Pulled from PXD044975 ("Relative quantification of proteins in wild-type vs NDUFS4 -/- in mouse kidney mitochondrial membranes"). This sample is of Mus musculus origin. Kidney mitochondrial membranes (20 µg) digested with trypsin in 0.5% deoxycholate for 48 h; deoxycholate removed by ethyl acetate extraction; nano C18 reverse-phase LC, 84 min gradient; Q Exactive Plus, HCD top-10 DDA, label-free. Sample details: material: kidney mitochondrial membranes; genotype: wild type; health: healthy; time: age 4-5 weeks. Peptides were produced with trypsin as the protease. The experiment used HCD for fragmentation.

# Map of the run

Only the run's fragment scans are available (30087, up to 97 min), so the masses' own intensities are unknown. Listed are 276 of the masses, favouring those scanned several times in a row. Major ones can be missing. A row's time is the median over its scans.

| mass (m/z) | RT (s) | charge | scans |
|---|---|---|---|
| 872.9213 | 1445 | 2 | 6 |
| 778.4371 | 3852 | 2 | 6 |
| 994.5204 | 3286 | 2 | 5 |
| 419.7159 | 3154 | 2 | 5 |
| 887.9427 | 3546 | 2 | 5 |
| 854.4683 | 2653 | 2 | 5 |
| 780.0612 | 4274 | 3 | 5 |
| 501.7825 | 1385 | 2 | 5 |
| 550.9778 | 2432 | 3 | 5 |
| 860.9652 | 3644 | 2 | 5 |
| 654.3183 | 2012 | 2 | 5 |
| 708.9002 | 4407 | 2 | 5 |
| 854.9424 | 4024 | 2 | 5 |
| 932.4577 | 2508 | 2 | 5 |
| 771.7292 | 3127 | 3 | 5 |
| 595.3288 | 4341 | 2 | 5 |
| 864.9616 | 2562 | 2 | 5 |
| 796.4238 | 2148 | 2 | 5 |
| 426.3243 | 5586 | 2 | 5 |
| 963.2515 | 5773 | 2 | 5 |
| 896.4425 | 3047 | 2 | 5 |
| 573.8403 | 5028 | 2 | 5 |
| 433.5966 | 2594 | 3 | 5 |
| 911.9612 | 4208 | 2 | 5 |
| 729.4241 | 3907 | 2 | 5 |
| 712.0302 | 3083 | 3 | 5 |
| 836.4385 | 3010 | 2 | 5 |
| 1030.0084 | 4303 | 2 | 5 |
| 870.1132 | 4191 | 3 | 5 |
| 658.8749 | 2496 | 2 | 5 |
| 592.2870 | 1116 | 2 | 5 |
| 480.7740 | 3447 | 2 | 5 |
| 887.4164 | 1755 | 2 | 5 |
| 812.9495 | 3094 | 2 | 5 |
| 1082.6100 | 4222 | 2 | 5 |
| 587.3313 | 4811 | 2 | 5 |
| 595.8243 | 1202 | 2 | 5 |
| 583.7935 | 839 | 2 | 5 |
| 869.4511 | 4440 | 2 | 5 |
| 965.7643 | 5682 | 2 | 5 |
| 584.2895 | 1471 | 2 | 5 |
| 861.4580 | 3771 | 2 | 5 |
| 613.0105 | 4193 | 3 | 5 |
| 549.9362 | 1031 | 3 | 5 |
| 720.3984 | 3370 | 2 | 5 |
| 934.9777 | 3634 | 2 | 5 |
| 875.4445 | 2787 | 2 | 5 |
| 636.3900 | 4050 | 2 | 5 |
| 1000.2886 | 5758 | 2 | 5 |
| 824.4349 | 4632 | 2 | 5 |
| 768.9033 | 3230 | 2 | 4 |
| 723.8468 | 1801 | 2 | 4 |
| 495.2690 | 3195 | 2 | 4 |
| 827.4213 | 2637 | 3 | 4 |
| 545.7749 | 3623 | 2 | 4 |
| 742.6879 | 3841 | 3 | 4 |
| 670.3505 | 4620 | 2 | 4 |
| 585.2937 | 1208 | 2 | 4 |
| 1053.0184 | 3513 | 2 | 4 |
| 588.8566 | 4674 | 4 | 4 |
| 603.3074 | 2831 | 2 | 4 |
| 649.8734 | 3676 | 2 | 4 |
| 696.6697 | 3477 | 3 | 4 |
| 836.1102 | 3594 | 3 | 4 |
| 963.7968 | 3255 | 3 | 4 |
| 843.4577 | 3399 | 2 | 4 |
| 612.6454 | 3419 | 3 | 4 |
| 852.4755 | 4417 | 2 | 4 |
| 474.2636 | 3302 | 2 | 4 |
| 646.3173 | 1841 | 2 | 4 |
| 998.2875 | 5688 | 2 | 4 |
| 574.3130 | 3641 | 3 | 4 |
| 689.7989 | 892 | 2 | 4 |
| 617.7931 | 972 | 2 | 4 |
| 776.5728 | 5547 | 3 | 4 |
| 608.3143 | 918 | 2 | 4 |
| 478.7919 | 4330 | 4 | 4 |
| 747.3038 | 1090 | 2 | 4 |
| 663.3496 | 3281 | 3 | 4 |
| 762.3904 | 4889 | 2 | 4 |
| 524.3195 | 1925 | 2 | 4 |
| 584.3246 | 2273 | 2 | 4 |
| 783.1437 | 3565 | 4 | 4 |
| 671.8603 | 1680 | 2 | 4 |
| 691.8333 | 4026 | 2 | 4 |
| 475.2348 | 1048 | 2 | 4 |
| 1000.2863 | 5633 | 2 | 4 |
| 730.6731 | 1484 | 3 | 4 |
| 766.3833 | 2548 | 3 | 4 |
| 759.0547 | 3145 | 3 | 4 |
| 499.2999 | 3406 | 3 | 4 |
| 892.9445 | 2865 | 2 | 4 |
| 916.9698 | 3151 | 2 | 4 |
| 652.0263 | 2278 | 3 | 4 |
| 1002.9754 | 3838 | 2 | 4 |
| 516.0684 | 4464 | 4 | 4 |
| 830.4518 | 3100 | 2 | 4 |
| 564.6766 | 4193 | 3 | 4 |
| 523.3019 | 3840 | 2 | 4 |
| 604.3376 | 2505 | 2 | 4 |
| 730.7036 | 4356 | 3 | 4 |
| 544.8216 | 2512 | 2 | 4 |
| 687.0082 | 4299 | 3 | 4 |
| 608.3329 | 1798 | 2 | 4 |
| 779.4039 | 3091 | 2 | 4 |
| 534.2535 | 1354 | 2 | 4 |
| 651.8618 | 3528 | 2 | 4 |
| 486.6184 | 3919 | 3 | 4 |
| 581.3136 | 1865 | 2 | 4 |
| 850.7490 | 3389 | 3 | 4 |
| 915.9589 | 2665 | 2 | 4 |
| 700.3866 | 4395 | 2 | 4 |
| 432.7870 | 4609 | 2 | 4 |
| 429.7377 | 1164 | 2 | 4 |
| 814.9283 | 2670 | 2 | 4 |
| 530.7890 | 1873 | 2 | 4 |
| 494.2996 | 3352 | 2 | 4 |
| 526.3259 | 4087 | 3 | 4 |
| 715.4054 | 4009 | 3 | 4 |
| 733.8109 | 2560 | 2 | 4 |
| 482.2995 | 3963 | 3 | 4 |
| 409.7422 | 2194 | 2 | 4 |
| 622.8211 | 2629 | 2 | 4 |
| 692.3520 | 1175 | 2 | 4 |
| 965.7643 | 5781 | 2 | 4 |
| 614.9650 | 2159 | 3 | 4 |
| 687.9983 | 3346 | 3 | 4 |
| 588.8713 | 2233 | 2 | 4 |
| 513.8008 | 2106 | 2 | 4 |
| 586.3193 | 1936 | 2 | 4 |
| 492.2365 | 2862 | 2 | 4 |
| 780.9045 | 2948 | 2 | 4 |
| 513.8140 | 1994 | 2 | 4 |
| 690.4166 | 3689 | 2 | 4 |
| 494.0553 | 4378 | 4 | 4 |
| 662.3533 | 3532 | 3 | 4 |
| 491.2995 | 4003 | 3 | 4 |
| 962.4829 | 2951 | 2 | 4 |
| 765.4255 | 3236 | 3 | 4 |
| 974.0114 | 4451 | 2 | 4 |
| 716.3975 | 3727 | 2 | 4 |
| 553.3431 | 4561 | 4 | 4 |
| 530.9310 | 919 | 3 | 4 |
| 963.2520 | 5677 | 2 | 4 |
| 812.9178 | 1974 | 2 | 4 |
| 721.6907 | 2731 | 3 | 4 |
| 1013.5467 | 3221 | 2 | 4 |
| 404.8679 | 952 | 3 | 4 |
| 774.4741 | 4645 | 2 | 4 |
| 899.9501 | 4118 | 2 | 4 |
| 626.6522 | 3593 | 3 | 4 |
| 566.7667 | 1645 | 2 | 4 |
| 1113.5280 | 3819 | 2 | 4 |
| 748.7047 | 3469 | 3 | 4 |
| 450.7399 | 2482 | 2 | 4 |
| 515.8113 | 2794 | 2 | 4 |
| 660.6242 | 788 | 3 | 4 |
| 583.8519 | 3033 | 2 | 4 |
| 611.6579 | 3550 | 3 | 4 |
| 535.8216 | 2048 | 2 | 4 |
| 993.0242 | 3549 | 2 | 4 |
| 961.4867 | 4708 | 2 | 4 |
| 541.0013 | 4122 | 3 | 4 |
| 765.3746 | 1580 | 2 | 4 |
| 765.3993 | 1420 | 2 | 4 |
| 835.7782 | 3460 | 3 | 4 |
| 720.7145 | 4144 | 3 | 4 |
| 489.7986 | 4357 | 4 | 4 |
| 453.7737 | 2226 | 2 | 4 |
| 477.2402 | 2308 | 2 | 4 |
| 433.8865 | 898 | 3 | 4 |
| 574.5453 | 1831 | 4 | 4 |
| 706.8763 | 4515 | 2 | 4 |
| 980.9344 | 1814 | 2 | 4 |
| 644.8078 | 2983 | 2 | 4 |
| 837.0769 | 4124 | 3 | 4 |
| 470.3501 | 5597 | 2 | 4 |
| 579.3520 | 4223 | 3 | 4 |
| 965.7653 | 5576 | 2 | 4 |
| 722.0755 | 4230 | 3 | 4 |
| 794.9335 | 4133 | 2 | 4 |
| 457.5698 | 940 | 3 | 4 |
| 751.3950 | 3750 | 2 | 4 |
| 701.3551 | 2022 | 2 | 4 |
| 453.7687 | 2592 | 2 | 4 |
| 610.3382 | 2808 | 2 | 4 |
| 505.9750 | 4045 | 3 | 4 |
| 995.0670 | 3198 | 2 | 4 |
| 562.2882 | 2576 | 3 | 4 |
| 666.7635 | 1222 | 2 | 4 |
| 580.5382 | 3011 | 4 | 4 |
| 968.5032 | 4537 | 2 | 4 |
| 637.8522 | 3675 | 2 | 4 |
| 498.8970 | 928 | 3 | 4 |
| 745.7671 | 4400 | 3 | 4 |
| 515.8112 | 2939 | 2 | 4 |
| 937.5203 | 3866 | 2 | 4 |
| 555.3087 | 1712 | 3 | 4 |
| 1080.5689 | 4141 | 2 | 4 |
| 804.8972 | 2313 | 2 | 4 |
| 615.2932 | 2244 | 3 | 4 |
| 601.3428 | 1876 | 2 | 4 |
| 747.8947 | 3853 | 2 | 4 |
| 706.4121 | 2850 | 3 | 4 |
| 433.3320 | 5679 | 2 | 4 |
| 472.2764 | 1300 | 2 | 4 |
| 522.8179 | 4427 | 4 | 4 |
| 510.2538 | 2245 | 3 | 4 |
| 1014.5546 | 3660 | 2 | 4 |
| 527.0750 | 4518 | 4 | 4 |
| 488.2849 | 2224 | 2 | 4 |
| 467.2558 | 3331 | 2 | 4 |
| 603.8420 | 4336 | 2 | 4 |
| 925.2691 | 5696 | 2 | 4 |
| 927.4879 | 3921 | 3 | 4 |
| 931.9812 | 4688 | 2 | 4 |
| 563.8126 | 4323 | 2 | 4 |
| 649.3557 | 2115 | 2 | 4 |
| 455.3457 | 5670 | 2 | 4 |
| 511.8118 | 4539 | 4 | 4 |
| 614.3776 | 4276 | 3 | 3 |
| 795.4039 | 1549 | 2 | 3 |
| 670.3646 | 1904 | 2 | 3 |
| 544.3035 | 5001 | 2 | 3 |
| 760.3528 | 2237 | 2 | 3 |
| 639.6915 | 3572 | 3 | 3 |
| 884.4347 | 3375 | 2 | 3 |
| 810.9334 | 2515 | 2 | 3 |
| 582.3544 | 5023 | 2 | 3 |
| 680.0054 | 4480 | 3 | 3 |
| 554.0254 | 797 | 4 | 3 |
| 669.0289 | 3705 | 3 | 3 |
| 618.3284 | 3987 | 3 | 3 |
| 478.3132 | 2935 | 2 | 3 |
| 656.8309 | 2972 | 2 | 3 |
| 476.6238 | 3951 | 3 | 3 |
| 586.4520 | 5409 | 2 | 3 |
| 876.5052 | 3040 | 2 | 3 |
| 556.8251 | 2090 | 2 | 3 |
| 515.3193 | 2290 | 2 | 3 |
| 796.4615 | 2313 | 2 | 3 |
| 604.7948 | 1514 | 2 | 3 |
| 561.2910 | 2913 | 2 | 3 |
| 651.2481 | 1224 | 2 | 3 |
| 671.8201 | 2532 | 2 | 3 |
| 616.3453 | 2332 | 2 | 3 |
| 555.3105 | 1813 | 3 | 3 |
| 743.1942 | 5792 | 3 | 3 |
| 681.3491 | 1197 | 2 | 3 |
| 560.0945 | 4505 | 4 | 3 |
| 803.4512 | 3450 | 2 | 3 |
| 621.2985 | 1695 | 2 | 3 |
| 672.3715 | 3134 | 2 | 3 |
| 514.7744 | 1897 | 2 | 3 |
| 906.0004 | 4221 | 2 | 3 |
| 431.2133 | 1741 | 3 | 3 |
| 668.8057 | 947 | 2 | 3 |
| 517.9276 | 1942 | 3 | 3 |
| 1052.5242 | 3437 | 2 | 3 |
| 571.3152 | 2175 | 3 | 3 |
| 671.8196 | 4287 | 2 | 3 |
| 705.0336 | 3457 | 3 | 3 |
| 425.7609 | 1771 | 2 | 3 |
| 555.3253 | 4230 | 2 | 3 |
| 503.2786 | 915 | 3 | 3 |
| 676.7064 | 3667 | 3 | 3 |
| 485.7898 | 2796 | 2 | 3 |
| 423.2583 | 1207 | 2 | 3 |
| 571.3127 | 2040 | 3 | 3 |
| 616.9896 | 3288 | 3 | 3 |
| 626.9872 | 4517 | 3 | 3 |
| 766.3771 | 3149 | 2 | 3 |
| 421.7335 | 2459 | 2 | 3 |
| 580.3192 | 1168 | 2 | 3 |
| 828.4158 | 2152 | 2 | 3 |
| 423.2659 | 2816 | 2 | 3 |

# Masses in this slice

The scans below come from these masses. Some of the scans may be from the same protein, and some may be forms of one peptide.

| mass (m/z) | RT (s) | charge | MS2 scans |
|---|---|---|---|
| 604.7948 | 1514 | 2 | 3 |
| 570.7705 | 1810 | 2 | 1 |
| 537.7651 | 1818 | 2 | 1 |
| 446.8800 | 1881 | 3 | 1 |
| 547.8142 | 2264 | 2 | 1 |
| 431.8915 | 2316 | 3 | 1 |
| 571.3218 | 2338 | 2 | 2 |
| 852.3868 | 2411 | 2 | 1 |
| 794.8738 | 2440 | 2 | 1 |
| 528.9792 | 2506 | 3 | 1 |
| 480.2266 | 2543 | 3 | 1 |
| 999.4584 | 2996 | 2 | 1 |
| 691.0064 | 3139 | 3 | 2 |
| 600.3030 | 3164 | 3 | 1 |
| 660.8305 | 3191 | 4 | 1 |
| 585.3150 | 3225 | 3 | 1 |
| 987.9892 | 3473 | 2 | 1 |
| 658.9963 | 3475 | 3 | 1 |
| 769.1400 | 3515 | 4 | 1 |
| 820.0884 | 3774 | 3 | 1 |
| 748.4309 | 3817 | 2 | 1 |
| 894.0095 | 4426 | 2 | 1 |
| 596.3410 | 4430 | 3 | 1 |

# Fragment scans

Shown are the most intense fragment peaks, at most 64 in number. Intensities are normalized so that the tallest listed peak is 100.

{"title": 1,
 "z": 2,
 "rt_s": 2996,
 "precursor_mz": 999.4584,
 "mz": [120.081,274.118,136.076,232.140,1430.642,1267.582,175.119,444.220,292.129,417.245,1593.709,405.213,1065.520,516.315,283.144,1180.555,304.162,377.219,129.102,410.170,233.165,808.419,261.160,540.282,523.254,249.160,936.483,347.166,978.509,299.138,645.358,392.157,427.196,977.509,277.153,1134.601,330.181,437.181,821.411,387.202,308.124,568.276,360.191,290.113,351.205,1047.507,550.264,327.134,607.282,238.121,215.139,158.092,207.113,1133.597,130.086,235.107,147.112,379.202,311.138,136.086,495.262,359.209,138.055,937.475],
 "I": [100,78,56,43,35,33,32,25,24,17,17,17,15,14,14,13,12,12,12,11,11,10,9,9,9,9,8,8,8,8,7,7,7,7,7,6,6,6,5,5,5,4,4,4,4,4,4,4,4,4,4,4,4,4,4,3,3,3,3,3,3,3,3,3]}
Interpretation: GSFLYYSDEQYEVIER
Certainty: near certain, 99%
Fragment annotation: Imm-F = 120.081; b(3)-H2O = 274.118; Imm-Y = 136.076; y(11) = 1430.642; y(10) = 1267.582; y(1) = 175.119; b(3) = 292.129; y(3) = 417.245; y(12) = 1593.709; b(4) = 405.213; y(8) = 1065.520; y(4) = 516.315; y(9) = 1180.555; y(2) = 304.162; a(4) = 377.219; int FL-CO = 233.165; y(6) = 808.419; int FL = 261.160; a(5) = 540.282; int LY-CO = 249.160; y(7) = 936.483; int YY-CO = 299.138; y(5) = 645.358; int LY = 277.153; b(4)-H2O = 387.202; b(5) = 568.276; y(8)-H2O = 1047.507; b(5)-H2O = 550.264; int YY = 327.134; y(1)-NH3 = 158.092; int SF-CO = 207.113; int SF = 235.107

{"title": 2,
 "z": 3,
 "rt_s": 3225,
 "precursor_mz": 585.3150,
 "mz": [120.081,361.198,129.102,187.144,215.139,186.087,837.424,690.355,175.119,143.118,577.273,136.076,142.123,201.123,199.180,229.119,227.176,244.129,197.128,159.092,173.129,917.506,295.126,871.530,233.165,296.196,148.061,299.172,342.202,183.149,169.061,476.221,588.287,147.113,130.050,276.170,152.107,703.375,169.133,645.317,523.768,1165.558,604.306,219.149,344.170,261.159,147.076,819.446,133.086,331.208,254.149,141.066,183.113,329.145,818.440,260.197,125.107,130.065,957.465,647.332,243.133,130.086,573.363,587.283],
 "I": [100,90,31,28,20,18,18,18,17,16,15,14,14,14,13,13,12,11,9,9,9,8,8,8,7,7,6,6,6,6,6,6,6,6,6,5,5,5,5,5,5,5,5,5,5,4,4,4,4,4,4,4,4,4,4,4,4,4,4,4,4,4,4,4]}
Interpretation: LTVFKDNVFLTDWR
Certainty: near certain, 99%
Fragment annotation: Imm-F = 120.081; y(2) = 361.198; a(2) = 187.144; b(2) = 215.139; y(6) = 837.424; y(5) = 690.355; y(1) = 175.119; y(4) = 577.273; int TV = 201.123; int KD = 244.129; b(2)-H2O = 197.128; Imm-W = 159.092; int TV-CO = 173.129; b(8) = 917.506; int FL-CO = 233.165; b(3)-H2O = 296.196; y(3) = 476.221; int FK = 276.170; y(9) = 1165.558; y(2)-NH3 = 344.170; int FL = 261.159; int TV-H2O = 183.113; int DNV = 329.145; b(7) = 818.440; y(10)^2 = 647.332

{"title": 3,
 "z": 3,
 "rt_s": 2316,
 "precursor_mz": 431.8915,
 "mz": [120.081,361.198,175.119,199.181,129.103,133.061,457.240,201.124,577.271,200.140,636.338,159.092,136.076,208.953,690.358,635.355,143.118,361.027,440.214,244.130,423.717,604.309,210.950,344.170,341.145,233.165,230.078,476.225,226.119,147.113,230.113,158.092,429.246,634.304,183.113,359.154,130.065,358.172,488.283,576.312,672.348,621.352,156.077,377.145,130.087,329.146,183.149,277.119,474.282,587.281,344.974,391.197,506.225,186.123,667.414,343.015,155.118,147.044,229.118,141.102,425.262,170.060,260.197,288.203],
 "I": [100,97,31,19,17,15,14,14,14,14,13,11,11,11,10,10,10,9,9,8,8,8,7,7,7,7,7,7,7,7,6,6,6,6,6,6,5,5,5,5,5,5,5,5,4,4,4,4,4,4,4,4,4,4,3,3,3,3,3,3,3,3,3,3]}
Compared with scan 2, this peptide measures about 460.27 Da lighter. Shared peaks include scan 2's y(1), y(2), y(3), y(4) and y(5). Shifted by that mass: scan 2's b(7) to 358.172 (b(3) here), b(8) to 457.240 (b(4) here).
Interpretation: KDNVFLTDWR
Certainty: near certain, 99%
Fragment annotation: Imm-F = 120.081; y(2) = 361.198; y(1) = 175.119; b(4) = 457.240; y(4) = 577.271; Imm-W = 159.092; y(5) = 690.358; b(4)-NH3 = 440.214; b(2) = 244.130; b(5) = 604.309; y(2)-NH3 = 344.170; b(3)-NH3 = 341.145; int DN = 230.078; y(3) = 476.225; b(2)-H2O = 226.119; y(1)-NH3 = 158.092; a(4) = 429.246; b(3) = 358.172; a(5) = 576.312; y(5)-H2O = 672.348; int DNV = 329.146; b(5)-NH3 = 587.281

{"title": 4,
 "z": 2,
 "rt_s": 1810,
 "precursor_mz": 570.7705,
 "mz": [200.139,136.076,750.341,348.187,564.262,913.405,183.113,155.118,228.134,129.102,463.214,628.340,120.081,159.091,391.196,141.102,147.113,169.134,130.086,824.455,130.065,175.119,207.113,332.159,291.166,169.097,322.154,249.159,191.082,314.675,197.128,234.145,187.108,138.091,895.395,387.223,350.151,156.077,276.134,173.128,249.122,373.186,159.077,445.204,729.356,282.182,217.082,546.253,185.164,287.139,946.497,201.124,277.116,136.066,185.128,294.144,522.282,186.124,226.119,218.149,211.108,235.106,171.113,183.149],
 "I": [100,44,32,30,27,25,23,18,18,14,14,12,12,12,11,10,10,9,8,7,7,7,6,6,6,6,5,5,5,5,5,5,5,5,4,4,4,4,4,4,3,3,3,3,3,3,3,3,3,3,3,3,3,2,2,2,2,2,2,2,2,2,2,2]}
Interpretation: NLYWTDGGSK
Certainty: near certain, 99%
Fragment annotation: a(2) = 200.139; Imm-Y = 136.076; y(7) = 750.341; y(4) = 348.187; y(6) = 564.262; y(8) = 913.405; b(2) = 228.134; y(1)-H2O = 129.102; y(5) = 463.214; Imm-W = 159.091; b(3) = 391.196; y(1) = 147.113; y(1)-NH3 = 130.086; y(3) = 291.166; int YW-CO = 322.154; y(2) = 234.145; y(8)-H2O = 895.395; int YW = 350.151; b(3)-H2O = 373.186; y(5)-H2O = 445.204; int TD = 217.082; y(6)-H2O = 546.253; b(2)-NH3 = 211.108

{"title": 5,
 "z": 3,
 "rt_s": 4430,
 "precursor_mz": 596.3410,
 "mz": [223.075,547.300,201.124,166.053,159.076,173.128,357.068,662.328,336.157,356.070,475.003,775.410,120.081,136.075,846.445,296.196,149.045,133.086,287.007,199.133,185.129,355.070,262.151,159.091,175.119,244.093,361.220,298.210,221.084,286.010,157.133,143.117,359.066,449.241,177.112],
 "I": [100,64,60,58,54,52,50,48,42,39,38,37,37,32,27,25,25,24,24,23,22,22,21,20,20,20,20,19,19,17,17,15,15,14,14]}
Interpretation: LSLLGSSLGLALDWVSR
Certainty: near certain, 99%
Fragment annotation: y(4) = 547.300; b(2) = 201.124; a(2) = 173.128; y(5) = 662.328; y(6) = 775.410; y(7) = 846.445; b(3)-H2O = 296.196; y(2) = 262.151; Imm-W = 159.091; y(1) = 175.119; y(3) = 361.220; int LAL = 298.210

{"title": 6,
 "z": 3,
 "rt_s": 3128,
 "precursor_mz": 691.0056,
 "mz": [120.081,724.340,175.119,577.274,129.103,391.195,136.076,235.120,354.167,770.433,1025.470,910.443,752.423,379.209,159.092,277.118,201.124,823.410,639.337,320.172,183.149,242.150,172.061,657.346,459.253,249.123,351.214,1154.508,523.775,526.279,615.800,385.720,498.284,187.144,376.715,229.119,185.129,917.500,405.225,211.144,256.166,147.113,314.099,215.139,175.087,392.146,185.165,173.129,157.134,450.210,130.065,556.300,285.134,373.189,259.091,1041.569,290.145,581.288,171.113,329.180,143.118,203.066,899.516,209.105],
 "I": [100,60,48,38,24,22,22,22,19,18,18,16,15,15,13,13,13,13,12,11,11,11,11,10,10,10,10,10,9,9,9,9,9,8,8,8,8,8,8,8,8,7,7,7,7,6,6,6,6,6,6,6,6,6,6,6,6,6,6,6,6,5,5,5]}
Interpretation: HPHALTLFEDSVFWTDR
Certainty: near certain, 99%
Fragment annotation: Imm-F = 120.081; y(5) = 724.340; y(1) = 175.119; y(4) = 577.274; y(3) = 391.195; b(2) = 235.120; b(3)-H2O = 354.167; b(7) = 770.433; y(8) = 1025.470; y(7) = 910.443; b(7)-H2O = 752.423; Imm-W = 159.092; int FE = 277.118; y(6) = 823.410; b(6)-H2O = 639.337; b(6)-H2O^2 = 320.172; b(6) = 657.346; b(8)^2 = 459.253; int FE-CO = 249.123; y(9) = 1154.508; b(9)^2 = 523.775; b(11)-H2O^2 = 615.800; b(7)^2 = 385.720; int LT-CO = 187.144; b(7)-H2O^2 = 376.715; int AL = 185.129; b(8) = 917.500; int LT = 215.139; int FED = 392.146; int AL-CO = 157.134; b(5) = 556.300; y(2) = 290.145; b(10)^2 = 581.288; b(6)^2 = 329.180; int DS = 203.066; int HA = 209.105

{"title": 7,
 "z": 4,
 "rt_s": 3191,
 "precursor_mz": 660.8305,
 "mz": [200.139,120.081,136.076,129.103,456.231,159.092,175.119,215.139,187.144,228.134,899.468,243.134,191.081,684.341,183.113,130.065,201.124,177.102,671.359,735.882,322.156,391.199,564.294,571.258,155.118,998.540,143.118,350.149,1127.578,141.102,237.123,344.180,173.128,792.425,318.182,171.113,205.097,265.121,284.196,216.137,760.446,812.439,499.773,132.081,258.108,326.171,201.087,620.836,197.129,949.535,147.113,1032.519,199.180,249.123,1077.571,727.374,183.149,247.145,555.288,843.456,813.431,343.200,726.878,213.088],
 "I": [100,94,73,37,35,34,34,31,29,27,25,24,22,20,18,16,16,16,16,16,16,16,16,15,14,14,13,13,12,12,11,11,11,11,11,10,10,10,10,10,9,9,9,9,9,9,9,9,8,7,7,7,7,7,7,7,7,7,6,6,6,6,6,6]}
Interpretation: NIYWTDYTLETIEVSKIDGSHR
Certainty: near certain, 99%
Fragment annotation: a(2) = 200.139; Imm-Y = 136.076; y(4) = 456.231; Imm-W = 159.092; y(1) = 175.119; int TL = 215.139; int TL-CO = 187.144; b(2) = 228.134; y(8) = 899.468; int LE = 243.134; y(6) = 684.341; y(12)^2 = 671.359; y(13)^2 = 735.882; int YW-CO = 322.156; b(3) = 391.199; y(10)^2 = 564.294; y(5) = 571.258; y(9) = 998.540; int YW = 350.149; y(10) = 1127.578; int YT-CO = 237.123; int TLE = 344.180; y(14)^2 = 792.425; int YT = 265.121; y(7) = 812.439; y(9)^2 = 499.773; int TLE-H2O = 326.171; y(11)^2 = 620.836; int TL-H2O = 197.129; y(18)^2 = 1032.519; y(13)-NH3^2 = 727.374; y(10)-H2O^2 = 555.288; y(13)-H2O^2 = 726.878

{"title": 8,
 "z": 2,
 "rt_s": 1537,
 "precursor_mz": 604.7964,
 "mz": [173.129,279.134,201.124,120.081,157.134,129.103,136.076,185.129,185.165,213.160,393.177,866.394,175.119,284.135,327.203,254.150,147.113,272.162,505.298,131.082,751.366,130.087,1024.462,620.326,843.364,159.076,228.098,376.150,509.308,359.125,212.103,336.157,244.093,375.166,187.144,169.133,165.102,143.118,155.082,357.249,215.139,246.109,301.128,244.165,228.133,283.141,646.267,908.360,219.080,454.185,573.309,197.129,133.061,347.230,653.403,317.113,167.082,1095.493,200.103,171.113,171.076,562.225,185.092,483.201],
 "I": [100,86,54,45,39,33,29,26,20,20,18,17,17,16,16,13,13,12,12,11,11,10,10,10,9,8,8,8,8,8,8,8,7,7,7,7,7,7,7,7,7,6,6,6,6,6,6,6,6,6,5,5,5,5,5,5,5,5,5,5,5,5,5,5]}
Interpretation: IASAN[Deamidated]MDGTSLK
Certainty: near certain, 99%
Fragment annotation: a(2) = 157.134; y(1)-H2O = 129.103; b(2) = 185.129; y(8) = 866.394; b(3)-H2O = 254.150; y(1) = 147.113; b(3) = 272.162; y(5) = 505.298; y(7) = 751.366; y(1)-NH3 = 130.087; y(10) = 1024.462; y(6) = 620.326; int GTS-H2O = 228.098; int GTS = 246.109; a(3) = 244.165; y(3) = 347.230; y(11) = 1095.493

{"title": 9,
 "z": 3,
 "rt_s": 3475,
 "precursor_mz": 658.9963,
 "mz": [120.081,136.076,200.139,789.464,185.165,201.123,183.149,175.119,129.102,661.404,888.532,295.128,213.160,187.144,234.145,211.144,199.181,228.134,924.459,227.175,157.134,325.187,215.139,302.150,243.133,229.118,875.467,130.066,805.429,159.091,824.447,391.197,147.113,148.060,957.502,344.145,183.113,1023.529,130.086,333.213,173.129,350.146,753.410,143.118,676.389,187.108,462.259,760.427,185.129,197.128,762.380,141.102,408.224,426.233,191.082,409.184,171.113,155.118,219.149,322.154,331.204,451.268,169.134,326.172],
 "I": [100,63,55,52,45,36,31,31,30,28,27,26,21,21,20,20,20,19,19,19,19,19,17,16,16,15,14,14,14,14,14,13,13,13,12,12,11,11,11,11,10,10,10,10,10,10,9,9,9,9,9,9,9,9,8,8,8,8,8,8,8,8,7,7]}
Relative to scan 7, the neutral mass is about 665.33 Da lighter. Recurring here: scan 7's b(2) and b(3). Moved by the same mass: that scan's y(7) to 147.113 (y(1) here), y(8) to 234.145 (y(2) here), y(9) to 333.213 (y(3) here), y(10) to 462.259 (y(4) here).
Interpretation: NIYWTDYTLETIEVSK
Certainty: near certain, 99%
Fragment annotation: Imm-Y = 136.076; a(2) = 200.139; y(1)-H2O = 129.102; y(2) = 234.145; b(2) = 228.134; y(7) = 805.429; Imm-W = 159.091; b(3) = 391.197; y(1) = 147.113; y(1)-NH3 = 130.086; y(3) = 333.213; y(6) = 676.389; y(4) = 462.259
Probably mixed in: VLSSYPINTLVGAPIIYR, 3+, precursor 659.38. Ions: y(1) = 175.119; b(2) = 213.160; y(3) = 451.268; y(5) = 661.404; b(7) = 760.427; y(7) = 789.464; y(8) = 888.532

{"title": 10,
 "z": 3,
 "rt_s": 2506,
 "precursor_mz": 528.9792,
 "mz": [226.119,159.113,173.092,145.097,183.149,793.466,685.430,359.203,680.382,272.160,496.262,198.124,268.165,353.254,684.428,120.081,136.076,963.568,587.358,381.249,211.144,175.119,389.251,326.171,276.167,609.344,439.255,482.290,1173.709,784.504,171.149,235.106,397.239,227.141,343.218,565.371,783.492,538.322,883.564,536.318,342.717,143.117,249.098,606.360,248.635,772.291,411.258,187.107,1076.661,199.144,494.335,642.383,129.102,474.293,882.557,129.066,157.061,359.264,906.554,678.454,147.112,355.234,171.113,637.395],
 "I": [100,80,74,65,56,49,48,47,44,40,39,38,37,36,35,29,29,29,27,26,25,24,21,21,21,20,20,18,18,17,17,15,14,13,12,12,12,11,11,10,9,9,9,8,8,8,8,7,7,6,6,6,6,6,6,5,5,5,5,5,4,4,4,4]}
Interpretation: SVPQPLGIIAIHPSR
Certainty: near certain, 99%
Fragment annotation: a(2) = 159.113; y(7) = 793.466; y(3) = 359.203; y(6) = 680.382; y(4) = 496.262; int PLG = 268.165; y(9) = 963.568; y(11)^2 = 587.358; int PLGI = 381.249; y(1) = 175.119; y(5) = 609.344; y(9)^2 = 482.290; y(11) = 1173.709; y(7)^2 = 397.239; int PLGIIA = 565.371; int PQPLGI = 606.360; y(4)^2 = 248.635; b(2) = 187.107; y(10) = 1076.661; int PLGII = 494.335; y(12)-H2O^2 = 642.383; y(8) = 906.554; int GIIA = 355.234

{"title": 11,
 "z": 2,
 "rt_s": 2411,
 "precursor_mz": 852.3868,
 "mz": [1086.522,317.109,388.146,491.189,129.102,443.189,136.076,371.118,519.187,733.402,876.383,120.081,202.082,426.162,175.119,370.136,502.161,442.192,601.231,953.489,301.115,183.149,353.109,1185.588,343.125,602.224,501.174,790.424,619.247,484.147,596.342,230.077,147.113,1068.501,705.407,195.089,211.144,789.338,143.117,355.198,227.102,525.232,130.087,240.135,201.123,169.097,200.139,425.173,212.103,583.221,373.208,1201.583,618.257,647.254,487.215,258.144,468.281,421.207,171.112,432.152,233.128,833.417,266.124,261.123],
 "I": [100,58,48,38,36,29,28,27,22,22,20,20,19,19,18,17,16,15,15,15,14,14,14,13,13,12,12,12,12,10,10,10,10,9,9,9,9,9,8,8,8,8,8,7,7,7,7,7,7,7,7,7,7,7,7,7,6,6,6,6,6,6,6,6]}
Interpretation: SNDAMVPISGIQHGYD
Certainty: near certain, 99%
Fragment annotation: y(10) = 1086.522; b(3) = 317.109; b(4) = 388.146; y(4) = 491.189; Imm-Y = 136.076; b(4)-NH3 = 371.118; b(5) = 519.187; y(8) = 876.383; b(2) = 202.082; b(4)-H2O = 370.136; b(5)-NH3 = 502.161; b(6)-NH3 = 601.231; int NDA = 301.115; int PI-CO = 183.149; y(11) = 1185.588; y(5)-NH3 = 602.224; b(5)-H2O = 501.174; y(5) = 619.247; int PISGIQ = 596.342; int ND = 230.077; b(11)-NH3 = 1068.501; int HG = 195.089; int PI = 211.144; int GI-CO = 143.117; int PISG = 355.198; int ISG-H2O = 240.135; int IS = 201.123; b(6) = 618.257; int ISG = 258.144; int PISGI = 468.281; int GI = 171.112; int NDAM = 432.152; int QH = 266.124

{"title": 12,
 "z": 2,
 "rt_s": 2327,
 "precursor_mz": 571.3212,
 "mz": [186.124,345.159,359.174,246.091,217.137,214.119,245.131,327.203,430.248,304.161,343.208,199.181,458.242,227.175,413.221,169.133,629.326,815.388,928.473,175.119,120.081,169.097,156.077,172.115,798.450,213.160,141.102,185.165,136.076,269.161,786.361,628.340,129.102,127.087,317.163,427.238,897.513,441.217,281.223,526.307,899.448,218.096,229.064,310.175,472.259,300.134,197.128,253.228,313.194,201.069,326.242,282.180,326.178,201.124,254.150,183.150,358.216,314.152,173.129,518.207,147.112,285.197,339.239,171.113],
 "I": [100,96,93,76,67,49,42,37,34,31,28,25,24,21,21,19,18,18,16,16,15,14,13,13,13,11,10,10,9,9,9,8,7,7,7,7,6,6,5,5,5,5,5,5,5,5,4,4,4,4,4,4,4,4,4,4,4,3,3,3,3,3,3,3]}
Interpretation: FPVGIAVDPAR
Certainty: near certain, 99%
Fragment annotation: a(2) = 217.137; b(2) = 245.131; y(3) = 343.208; y(4) = 458.242; y(1) = 175.119; Imm-F = 120.081; y(8) = 798.450; y(6) = 628.340; y(9) = 897.513; y(4)-NH3 = 441.217; y(3)-NH3 = 326.178; int PVG = 254.150

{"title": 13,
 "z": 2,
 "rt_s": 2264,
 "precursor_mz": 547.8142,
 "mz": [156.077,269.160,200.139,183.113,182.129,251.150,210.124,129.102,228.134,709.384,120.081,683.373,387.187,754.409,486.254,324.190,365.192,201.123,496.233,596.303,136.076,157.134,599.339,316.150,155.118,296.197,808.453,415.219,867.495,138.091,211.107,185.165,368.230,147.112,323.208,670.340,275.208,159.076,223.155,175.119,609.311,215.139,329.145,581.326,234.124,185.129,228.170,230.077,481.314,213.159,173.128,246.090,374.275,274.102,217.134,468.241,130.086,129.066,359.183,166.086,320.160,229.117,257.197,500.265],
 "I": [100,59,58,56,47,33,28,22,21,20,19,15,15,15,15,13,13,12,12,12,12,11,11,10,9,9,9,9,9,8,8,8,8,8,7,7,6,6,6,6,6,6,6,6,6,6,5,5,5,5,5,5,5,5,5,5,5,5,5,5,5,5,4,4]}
Interpretation: QVIASDLVLH
Certainty: near certain, 99%
Fragment annotation: y(1) = 156.077; y(2) = 269.160; a(2) = 200.139; y(2)-H2O = 251.150; b(2)-H2O = 210.124; b(2) = 228.134; b(7)-H2O = 709.384; y(6) = 683.373; int IASD = 387.187; y(7) = 754.409; b(3)-NH3 = 324.190; int DL-CO = 201.123; b(6)-H2O = 596.303; int IA-CO = 157.134; int SDL = 316.150; b(8)-H2O = 808.453; int SDLV = 415.219; y(8) = 867.495; b(2)-NH3 = 211.107; int VI-CO = 185.165; y(3) = 368.230; b(3)-H2O = 323.208; int AS = 159.076; int IA = 185.129; y(4) = 481.314; int VI = 213.159; int ASD = 274.102; int DL = 229.117

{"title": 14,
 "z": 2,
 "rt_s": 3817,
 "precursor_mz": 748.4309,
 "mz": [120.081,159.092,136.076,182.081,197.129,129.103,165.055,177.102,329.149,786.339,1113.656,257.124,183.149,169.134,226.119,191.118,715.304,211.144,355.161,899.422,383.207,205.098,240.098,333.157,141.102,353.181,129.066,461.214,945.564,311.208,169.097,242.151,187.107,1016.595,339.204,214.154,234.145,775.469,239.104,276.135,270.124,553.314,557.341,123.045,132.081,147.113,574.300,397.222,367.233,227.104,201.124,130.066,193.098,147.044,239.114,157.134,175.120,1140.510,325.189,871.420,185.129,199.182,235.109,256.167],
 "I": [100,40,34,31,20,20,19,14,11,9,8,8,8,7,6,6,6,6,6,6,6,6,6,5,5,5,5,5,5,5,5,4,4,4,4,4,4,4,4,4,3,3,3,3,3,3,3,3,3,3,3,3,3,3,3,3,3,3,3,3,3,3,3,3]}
Interpretation: [Delta:H(2)C(2)]-LGWPAGITLDLVSK
Certainty: likely, 75%
Fragment annotation: Imm-W = 159.092; b(2) = 197.129; y(1)-H2O = 129.103; y(11) = 1113.656; a(2) = 169.134; b(3) = 383.207; y(9) = 945.564; y(10) = 1016.595; y(2) = 234.145; y(1) = 147.113

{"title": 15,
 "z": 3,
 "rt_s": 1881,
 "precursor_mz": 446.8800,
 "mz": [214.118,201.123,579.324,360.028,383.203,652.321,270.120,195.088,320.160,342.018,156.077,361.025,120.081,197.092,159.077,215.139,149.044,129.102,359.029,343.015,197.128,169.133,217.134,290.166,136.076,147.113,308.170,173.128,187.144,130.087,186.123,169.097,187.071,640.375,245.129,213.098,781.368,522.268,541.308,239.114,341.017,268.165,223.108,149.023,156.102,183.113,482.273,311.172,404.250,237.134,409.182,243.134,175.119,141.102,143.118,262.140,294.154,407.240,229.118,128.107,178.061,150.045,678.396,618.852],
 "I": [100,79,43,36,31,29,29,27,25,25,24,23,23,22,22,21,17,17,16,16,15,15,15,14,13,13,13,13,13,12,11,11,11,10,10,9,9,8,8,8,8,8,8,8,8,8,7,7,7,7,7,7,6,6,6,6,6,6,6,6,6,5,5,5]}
Interpretation: LGHVDQMTHPFG
Certainty: very likely, 90%
Fragment annotation: y(3) = 320.160; Imm-F = 120.081; b(3)-H2O = 290.166; b(3) = 308.170; b(7) = 781.368; b(5) = 522.268; y(2) = 223.108; y(7)^2 = 409.182; a(2) = 143.118; b(4) = 407.240

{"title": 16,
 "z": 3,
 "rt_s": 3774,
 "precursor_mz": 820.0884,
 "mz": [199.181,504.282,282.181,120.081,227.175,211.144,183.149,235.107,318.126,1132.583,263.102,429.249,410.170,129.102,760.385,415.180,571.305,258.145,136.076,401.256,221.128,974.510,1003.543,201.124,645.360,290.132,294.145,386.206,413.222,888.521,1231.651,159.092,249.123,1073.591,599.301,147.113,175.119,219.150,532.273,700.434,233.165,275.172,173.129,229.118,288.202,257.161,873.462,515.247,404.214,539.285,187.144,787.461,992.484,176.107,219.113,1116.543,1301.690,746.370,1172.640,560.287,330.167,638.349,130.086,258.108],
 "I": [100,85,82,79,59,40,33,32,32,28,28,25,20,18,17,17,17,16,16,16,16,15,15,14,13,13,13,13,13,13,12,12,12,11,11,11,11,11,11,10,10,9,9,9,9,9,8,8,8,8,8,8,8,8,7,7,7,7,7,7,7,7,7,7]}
Interpretation: ILFTGN[Deamidated]MEHLEVVTLDIQEQK
Certainty: very likely, 90%
Fragment annotation: a(2) = 199.181; Imm-F = 120.081; b(2) = 227.175; y(1)-H2O = 129.102; y(6) = 760.385; y(2)-NH3 = 258.145; y(8) = 974.510; y(5) = 645.360; y(3)-H2O = 386.206; y(9) = 1073.591; y(1) = 147.113; y(4) = 532.273; y(2) = 275.172; y(2)-H2O = 257.161; y(7) = 873.462; y(4)-NH3 = 515.247; y(3) = 404.214; y(17)^2 = 992.484; y(19)^2 = 1116.543; y(11) = 1301.690; y(10) = 1172.640; int TLD = 330.167; y(1)-NH3 = 130.086

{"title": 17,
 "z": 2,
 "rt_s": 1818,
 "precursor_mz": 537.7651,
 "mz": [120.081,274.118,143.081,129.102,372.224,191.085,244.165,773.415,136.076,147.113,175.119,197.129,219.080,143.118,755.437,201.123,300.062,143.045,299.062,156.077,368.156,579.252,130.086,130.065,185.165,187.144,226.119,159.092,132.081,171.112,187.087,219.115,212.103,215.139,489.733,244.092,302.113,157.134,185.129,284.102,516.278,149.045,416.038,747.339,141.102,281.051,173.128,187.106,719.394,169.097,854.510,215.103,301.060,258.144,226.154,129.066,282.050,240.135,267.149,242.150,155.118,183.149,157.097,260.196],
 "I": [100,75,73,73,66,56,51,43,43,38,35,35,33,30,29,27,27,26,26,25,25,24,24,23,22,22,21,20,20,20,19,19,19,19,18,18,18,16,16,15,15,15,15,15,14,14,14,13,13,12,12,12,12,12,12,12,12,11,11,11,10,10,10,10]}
Interpretation: DWGSLSGQPK
Certainty: near certain, 99%
Fragment annotation: a(2) = 274.118; y(1)-H2O = 129.102; y(3) = 372.224; y(2) = 244.165; y(8) = 773.415; y(1) = 147.113; y(1)-NH3 = 130.086; Imm-W = 159.092; b(2) = 302.113; b(2)-H2O = 284.102; y(5) = 516.278; int GSL = 258.144; y(2)-H2O = 226.154; int GSL-H2O = 240.135

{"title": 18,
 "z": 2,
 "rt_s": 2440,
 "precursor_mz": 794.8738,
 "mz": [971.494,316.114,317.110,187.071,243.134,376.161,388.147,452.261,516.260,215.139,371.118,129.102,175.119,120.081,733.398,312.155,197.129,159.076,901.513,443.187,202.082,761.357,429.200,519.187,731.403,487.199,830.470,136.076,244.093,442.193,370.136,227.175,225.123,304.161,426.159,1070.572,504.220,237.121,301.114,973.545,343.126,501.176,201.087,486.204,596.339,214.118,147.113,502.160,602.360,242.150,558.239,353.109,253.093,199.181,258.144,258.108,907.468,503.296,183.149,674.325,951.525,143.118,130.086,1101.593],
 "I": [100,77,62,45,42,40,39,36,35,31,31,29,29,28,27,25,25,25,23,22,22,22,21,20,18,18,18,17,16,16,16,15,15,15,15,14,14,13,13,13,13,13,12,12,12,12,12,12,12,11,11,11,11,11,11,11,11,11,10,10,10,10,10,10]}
Against scan 11, this peptide measures about 115.03 Da lighter. The peaks in common include that scan's b(2), b(3), b(4) and b(5). Shifted by that mass: scan 11's y(4) to 376.161 (y(3) here), y(5) to 504.220 (y(4) here), y(8) to 761.357 (y(7) here), y(10) to 971.494 (y(9) here), y(11) to 1070.572 (y(10) here).
Interpretation: SNDAMVPISGIQHGY
Certainty: near certain, 99%
Fragment annotation: y(9) = 971.494; b(3) = 317.110; y(3) = 376.161; b(4) = 388.147; b(4)-NH3 = 371.118; b(2) = 202.082; y(7) = 761.357; b(5) = 519.187; Imm-Y = 136.076; b(4)-H2O = 370.136; y(10) = 1070.572; y(4) = 504.220; int NDA = 301.114; b(5)-H2O = 501.176; int PISGIQ = 596.339; b(5)-NH3 = 502.160; int ISG = 258.144; y(6) = 674.325

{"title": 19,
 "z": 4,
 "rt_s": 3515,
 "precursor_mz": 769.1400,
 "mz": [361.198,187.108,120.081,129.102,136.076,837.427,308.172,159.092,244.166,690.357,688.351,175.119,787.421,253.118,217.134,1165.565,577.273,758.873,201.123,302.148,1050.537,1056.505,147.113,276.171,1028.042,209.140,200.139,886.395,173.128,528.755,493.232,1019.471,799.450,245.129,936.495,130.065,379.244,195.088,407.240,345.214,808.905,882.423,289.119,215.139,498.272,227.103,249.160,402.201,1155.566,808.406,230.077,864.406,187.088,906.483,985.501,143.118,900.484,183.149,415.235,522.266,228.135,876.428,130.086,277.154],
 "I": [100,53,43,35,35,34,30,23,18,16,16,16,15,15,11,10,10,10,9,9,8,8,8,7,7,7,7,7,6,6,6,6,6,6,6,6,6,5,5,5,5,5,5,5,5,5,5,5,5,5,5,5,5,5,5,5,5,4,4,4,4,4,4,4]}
Compared with scan 2, the neutral mass is about 1319.61 Da heavier. Recurring here: scan 2's y(1), y(2), y(4), y(5), y(6) and y(9).
Interpretation: LGHVDQMTHPFGLTVFKDNVFLTDWR
Certainty: near certain, 99%
Fragment annotation: y(2) = 361.198; Imm-F = 120.081; y(6) = 837.427; b(3) = 308.172; Imm-W = 159.092; y(5) = 690.357; y(1) = 175.119; int PF-CO = 217.134; y(9) = 1165.565; y(4) = 577.273; b(14)-H2O^2 = 758.873; int TV = 201.123; int PFG = 302.148; y(8) = 1050.537; int FK = 276.171; y(17)^2 = 1028.042; int TV-CO = 173.128; b(9) = 1019.471; int PF = 245.129; y(7) = 936.495; a(4) = 379.244; int GH = 195.088; b(4) = 407.240; b(15)-NH3^2 = 808.905; int LT = 215.139; b(15)-H2O^2 = 808.406; int DN = 230.077; b(8)-H2O = 864.406; a(2) = 143.118; int PFGL = 415.235; b(5) = 522.266

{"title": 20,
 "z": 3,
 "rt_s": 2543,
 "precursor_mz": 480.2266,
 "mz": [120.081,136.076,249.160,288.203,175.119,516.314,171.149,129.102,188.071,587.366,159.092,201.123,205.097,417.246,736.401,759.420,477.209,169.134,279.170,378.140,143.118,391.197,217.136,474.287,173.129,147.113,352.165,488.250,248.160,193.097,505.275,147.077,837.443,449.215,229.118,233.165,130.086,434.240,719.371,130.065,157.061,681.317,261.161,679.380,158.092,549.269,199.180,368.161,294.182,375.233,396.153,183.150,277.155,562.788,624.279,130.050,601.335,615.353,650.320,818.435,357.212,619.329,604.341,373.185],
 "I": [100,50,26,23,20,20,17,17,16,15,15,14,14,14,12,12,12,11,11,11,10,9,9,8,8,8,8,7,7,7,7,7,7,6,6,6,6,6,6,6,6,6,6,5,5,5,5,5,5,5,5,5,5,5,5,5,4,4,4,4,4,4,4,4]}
Interpretation: EEHVFFTDWTK
Certainty: very likely, 95%
Fragment annotation: Imm-F = 120.081; y(1)-H2O = 129.102; Imm-W = 159.092; b(4)-H2O = 477.209; b(3)-H2O = 378.140; y(1) = 147.113; y(2) = 248.160; y(1)-NH3 = 130.086; y(3) = 434.240; y(4) = 549.269; a(3) = 368.161; b(3) = 396.153; b(5)-H2O = 624.279; y(5) = 650.320

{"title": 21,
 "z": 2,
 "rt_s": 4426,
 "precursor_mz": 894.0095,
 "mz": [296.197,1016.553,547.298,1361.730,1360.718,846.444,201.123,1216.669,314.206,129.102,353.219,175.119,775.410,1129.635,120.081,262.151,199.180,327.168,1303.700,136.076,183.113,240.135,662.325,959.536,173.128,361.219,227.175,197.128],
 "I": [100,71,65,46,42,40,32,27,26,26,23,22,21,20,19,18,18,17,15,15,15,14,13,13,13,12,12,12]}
The same neutral mass as scan 5, at another charge and at about the same time. Shared peaks include that scan's b(2), y(1), y(2), y(3), y(4), y(5), y(6) and y(7).
Interpretation: LSLLGSSLGLALDWVSR
Certainty: near certain, 99%
Fragment annotation: b(3)-H2O = 296.197; y(9) = 1016.553; y(4) = 547.298; y(13) isotope = 1361.730; y(13) = 1360.718; y(7) = 846.444; b(2) = 201.123; y(11) = 1216.669; b(3) = 314.206; y(1) = 175.119; y(6) = 775.410; y(10) = 1129.635; y(2) = 262.151; int LL-CO = 199.180; y(12) = 1303.700; b(2)-H2O = 183.113; y(5) = 662.325; y(8) = 959.536; a(2) = 173.128; y(3) = 361.219; int LL = 227.175

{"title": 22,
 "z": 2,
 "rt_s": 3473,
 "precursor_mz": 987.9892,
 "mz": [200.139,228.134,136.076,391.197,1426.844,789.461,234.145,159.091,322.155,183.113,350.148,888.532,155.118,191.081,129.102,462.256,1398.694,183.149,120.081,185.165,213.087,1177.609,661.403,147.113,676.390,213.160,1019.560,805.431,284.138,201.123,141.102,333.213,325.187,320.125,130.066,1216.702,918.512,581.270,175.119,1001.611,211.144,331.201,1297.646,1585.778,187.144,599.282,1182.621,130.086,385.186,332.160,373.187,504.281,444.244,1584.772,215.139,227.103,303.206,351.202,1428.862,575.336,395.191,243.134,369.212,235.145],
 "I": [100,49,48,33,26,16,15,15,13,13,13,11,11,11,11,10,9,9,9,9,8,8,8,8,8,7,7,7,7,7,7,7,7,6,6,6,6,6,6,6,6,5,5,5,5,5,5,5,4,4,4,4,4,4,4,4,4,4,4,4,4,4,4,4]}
The same neutral mass as scan 9, at another charge and at about the same time. Recurring here: that scan's b(2), b(3), y(1), y(2), y(3), y(4), y(6) and y(7).
Interpretation: NIYWTDYTLETIEVSK
Certainty: near certain, 99%
Fragment annotation: a(2) = 200.139; b(2) = 228.134; Imm-Y = 136.076; b(3) = 391.197; y(2) = 234.145; Imm-W = 159.091; int YW-CO = 322.155; int YW = 350.148; y(1)-H2O = 129.102; y(4) = 462.256; y(12) = 1398.694; y(1) = 147.113; y(6) = 676.390; y(9) = 1019.560; y(7) = 805.431; y(3) = 333.213; y(8) = 918.512; y(11) = 1297.646; y(13) isotope = 1585.778; int TL-CO = 187.144; y(10) = 1182.621; y(1)-NH3 = 130.086; b(3)-H2O = 373.187; y(4)-H2O = 444.244; y(13) = 1584.772; int TL = 215.139; y(5) = 575.336; int LE = 243.134
Probably mixed in: VLSSYPINTLVGAPIIYR, 2+, precursor 988.57. Ions: y(1) = 175.119; b(2) = 213.160; y(5) = 661.403; y(7) = 789.461; y(8) = 888.532; y(9) = 1001.611; y(11) = 1216.702; y(13) = 1426.844

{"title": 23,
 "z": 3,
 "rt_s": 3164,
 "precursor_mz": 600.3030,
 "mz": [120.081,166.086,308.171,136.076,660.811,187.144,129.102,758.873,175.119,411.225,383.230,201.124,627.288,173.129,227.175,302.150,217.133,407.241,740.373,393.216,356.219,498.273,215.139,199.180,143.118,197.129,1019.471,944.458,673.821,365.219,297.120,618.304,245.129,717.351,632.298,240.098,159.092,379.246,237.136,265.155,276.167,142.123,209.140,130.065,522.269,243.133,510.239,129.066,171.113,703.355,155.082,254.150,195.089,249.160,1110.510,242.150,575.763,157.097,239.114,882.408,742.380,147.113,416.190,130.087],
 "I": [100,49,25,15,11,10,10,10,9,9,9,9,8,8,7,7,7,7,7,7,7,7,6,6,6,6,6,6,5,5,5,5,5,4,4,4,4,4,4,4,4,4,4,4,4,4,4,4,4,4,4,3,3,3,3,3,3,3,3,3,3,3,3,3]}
Against scan 15, the neutral mass is about 460.27 Da heavier. The peaks in common include scan 15's b(3), b(4) and b(5).
Interpretation: LGHVDQMTHPFGLTVF
Certainty: near certain, 99%
Fragment annotation: Imm-F = 120.081; y(1) = 166.086; b(3) = 308.171; b(12)^2 = 660.811; int LT-CO = 187.144; b(14)-H2O^2 = 758.873; int TV = 201.124; int TV-CO = 173.129; int PFG = 302.150; int PF-CO = 217.133; b(4) = 407.241; int LT = 215.139; a(2) = 143.118; int LT-H2O = 197.129; b(9) = 1019.471; int PF = 245.129; b(13)^2 = 717.351; b(11)^2 = 632.298; a(4) = 379.246; int HV = 237.136; y(2) = 265.155; int HV-CO = 209.140; b(5) = 522.269; b(9)^2 = 510.239; b(2) = 171.113; int GH = 195.089; int TH = 239.114; b(8) = 882.408

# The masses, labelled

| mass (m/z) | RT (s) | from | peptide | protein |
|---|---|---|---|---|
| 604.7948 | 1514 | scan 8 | IASAN[Deamidated]MDGTSLK | Lrp2 |
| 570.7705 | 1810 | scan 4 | NLYWTDGGSK | Lrp2 |
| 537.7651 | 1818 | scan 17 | DWGSLSGQPK | Lrp2 |
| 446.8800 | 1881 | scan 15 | LGHVDQMTHPFG | Lrp2 |
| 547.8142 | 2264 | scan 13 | QVIASDLVLH | Lrp2 |
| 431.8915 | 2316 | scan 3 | KDNVFLTDWR | Lrp2 |
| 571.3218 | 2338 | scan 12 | FPVGIAVDPAR | Lrp2 |
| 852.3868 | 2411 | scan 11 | SNDAMVPISGIQHGYD | Lrp2 |
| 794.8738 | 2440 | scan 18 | SNDAMVPISGIQHGY | Lrp2 |
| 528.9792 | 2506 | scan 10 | SVPQPLGIIAIHPSR | Lrp2 |
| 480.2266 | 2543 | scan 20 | EEHVFFTDWTK | Lrp2 |
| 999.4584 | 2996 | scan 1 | GSFLYYSDEQYEVIER | Lrp2 |
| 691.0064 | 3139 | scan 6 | HPHALTLFEDSVFWTDR | Lrp2 |
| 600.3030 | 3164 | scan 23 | LGHVDQMTHPFGLTVF | Lrp2 |
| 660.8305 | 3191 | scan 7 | NIYWTDYTLETIEVSKIDGSHR | Lrp2 |
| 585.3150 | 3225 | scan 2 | LTVFKDNVFLTDWR | Lrp2 |
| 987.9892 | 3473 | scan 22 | NIYWTDYTLETIEVSK | Lrp2 |
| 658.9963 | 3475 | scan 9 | NIYWTDYTLETIEVSK | Lrp2 |
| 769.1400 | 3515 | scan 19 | LGHVDQMTHPFGLTVFKDNVFLTDWR | Lrp2 |
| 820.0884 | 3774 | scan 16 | ILFTGN[Deamidated]MEHLEVVTLDIQEQK | Lrp2 |
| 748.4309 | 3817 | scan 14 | [Delta:H(2)C(2)]-LGWPAGITLDLVSK (uncertain) | Lrp2, if the peptide is right |
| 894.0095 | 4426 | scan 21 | LSLLGSSLGLALDWVSR | Lrp2 |
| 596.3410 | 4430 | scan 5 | LSLLGSSLGLALDWVSR | Lrp2 |

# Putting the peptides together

- Scans 1, 2, 3, 4, 5, 6, 7, 8, 9, 10, 11, 12, 13, 15, 16, 17, 18, 19, 20, 21, 22 and 23: 20 peptides of Low-density lipoprotein receptor-related protein 2 (Lrp2, A2ARV4). These scans cover residues 527-536, 610-620, 796-805, 906-931, 1523-1544, 1635-1661, 1683-1697, 1768-1783, 1818-1834, 1873-1883, 1901-1933 and 1971-1986 of its 4660 residues. Scan 14 may belong here too.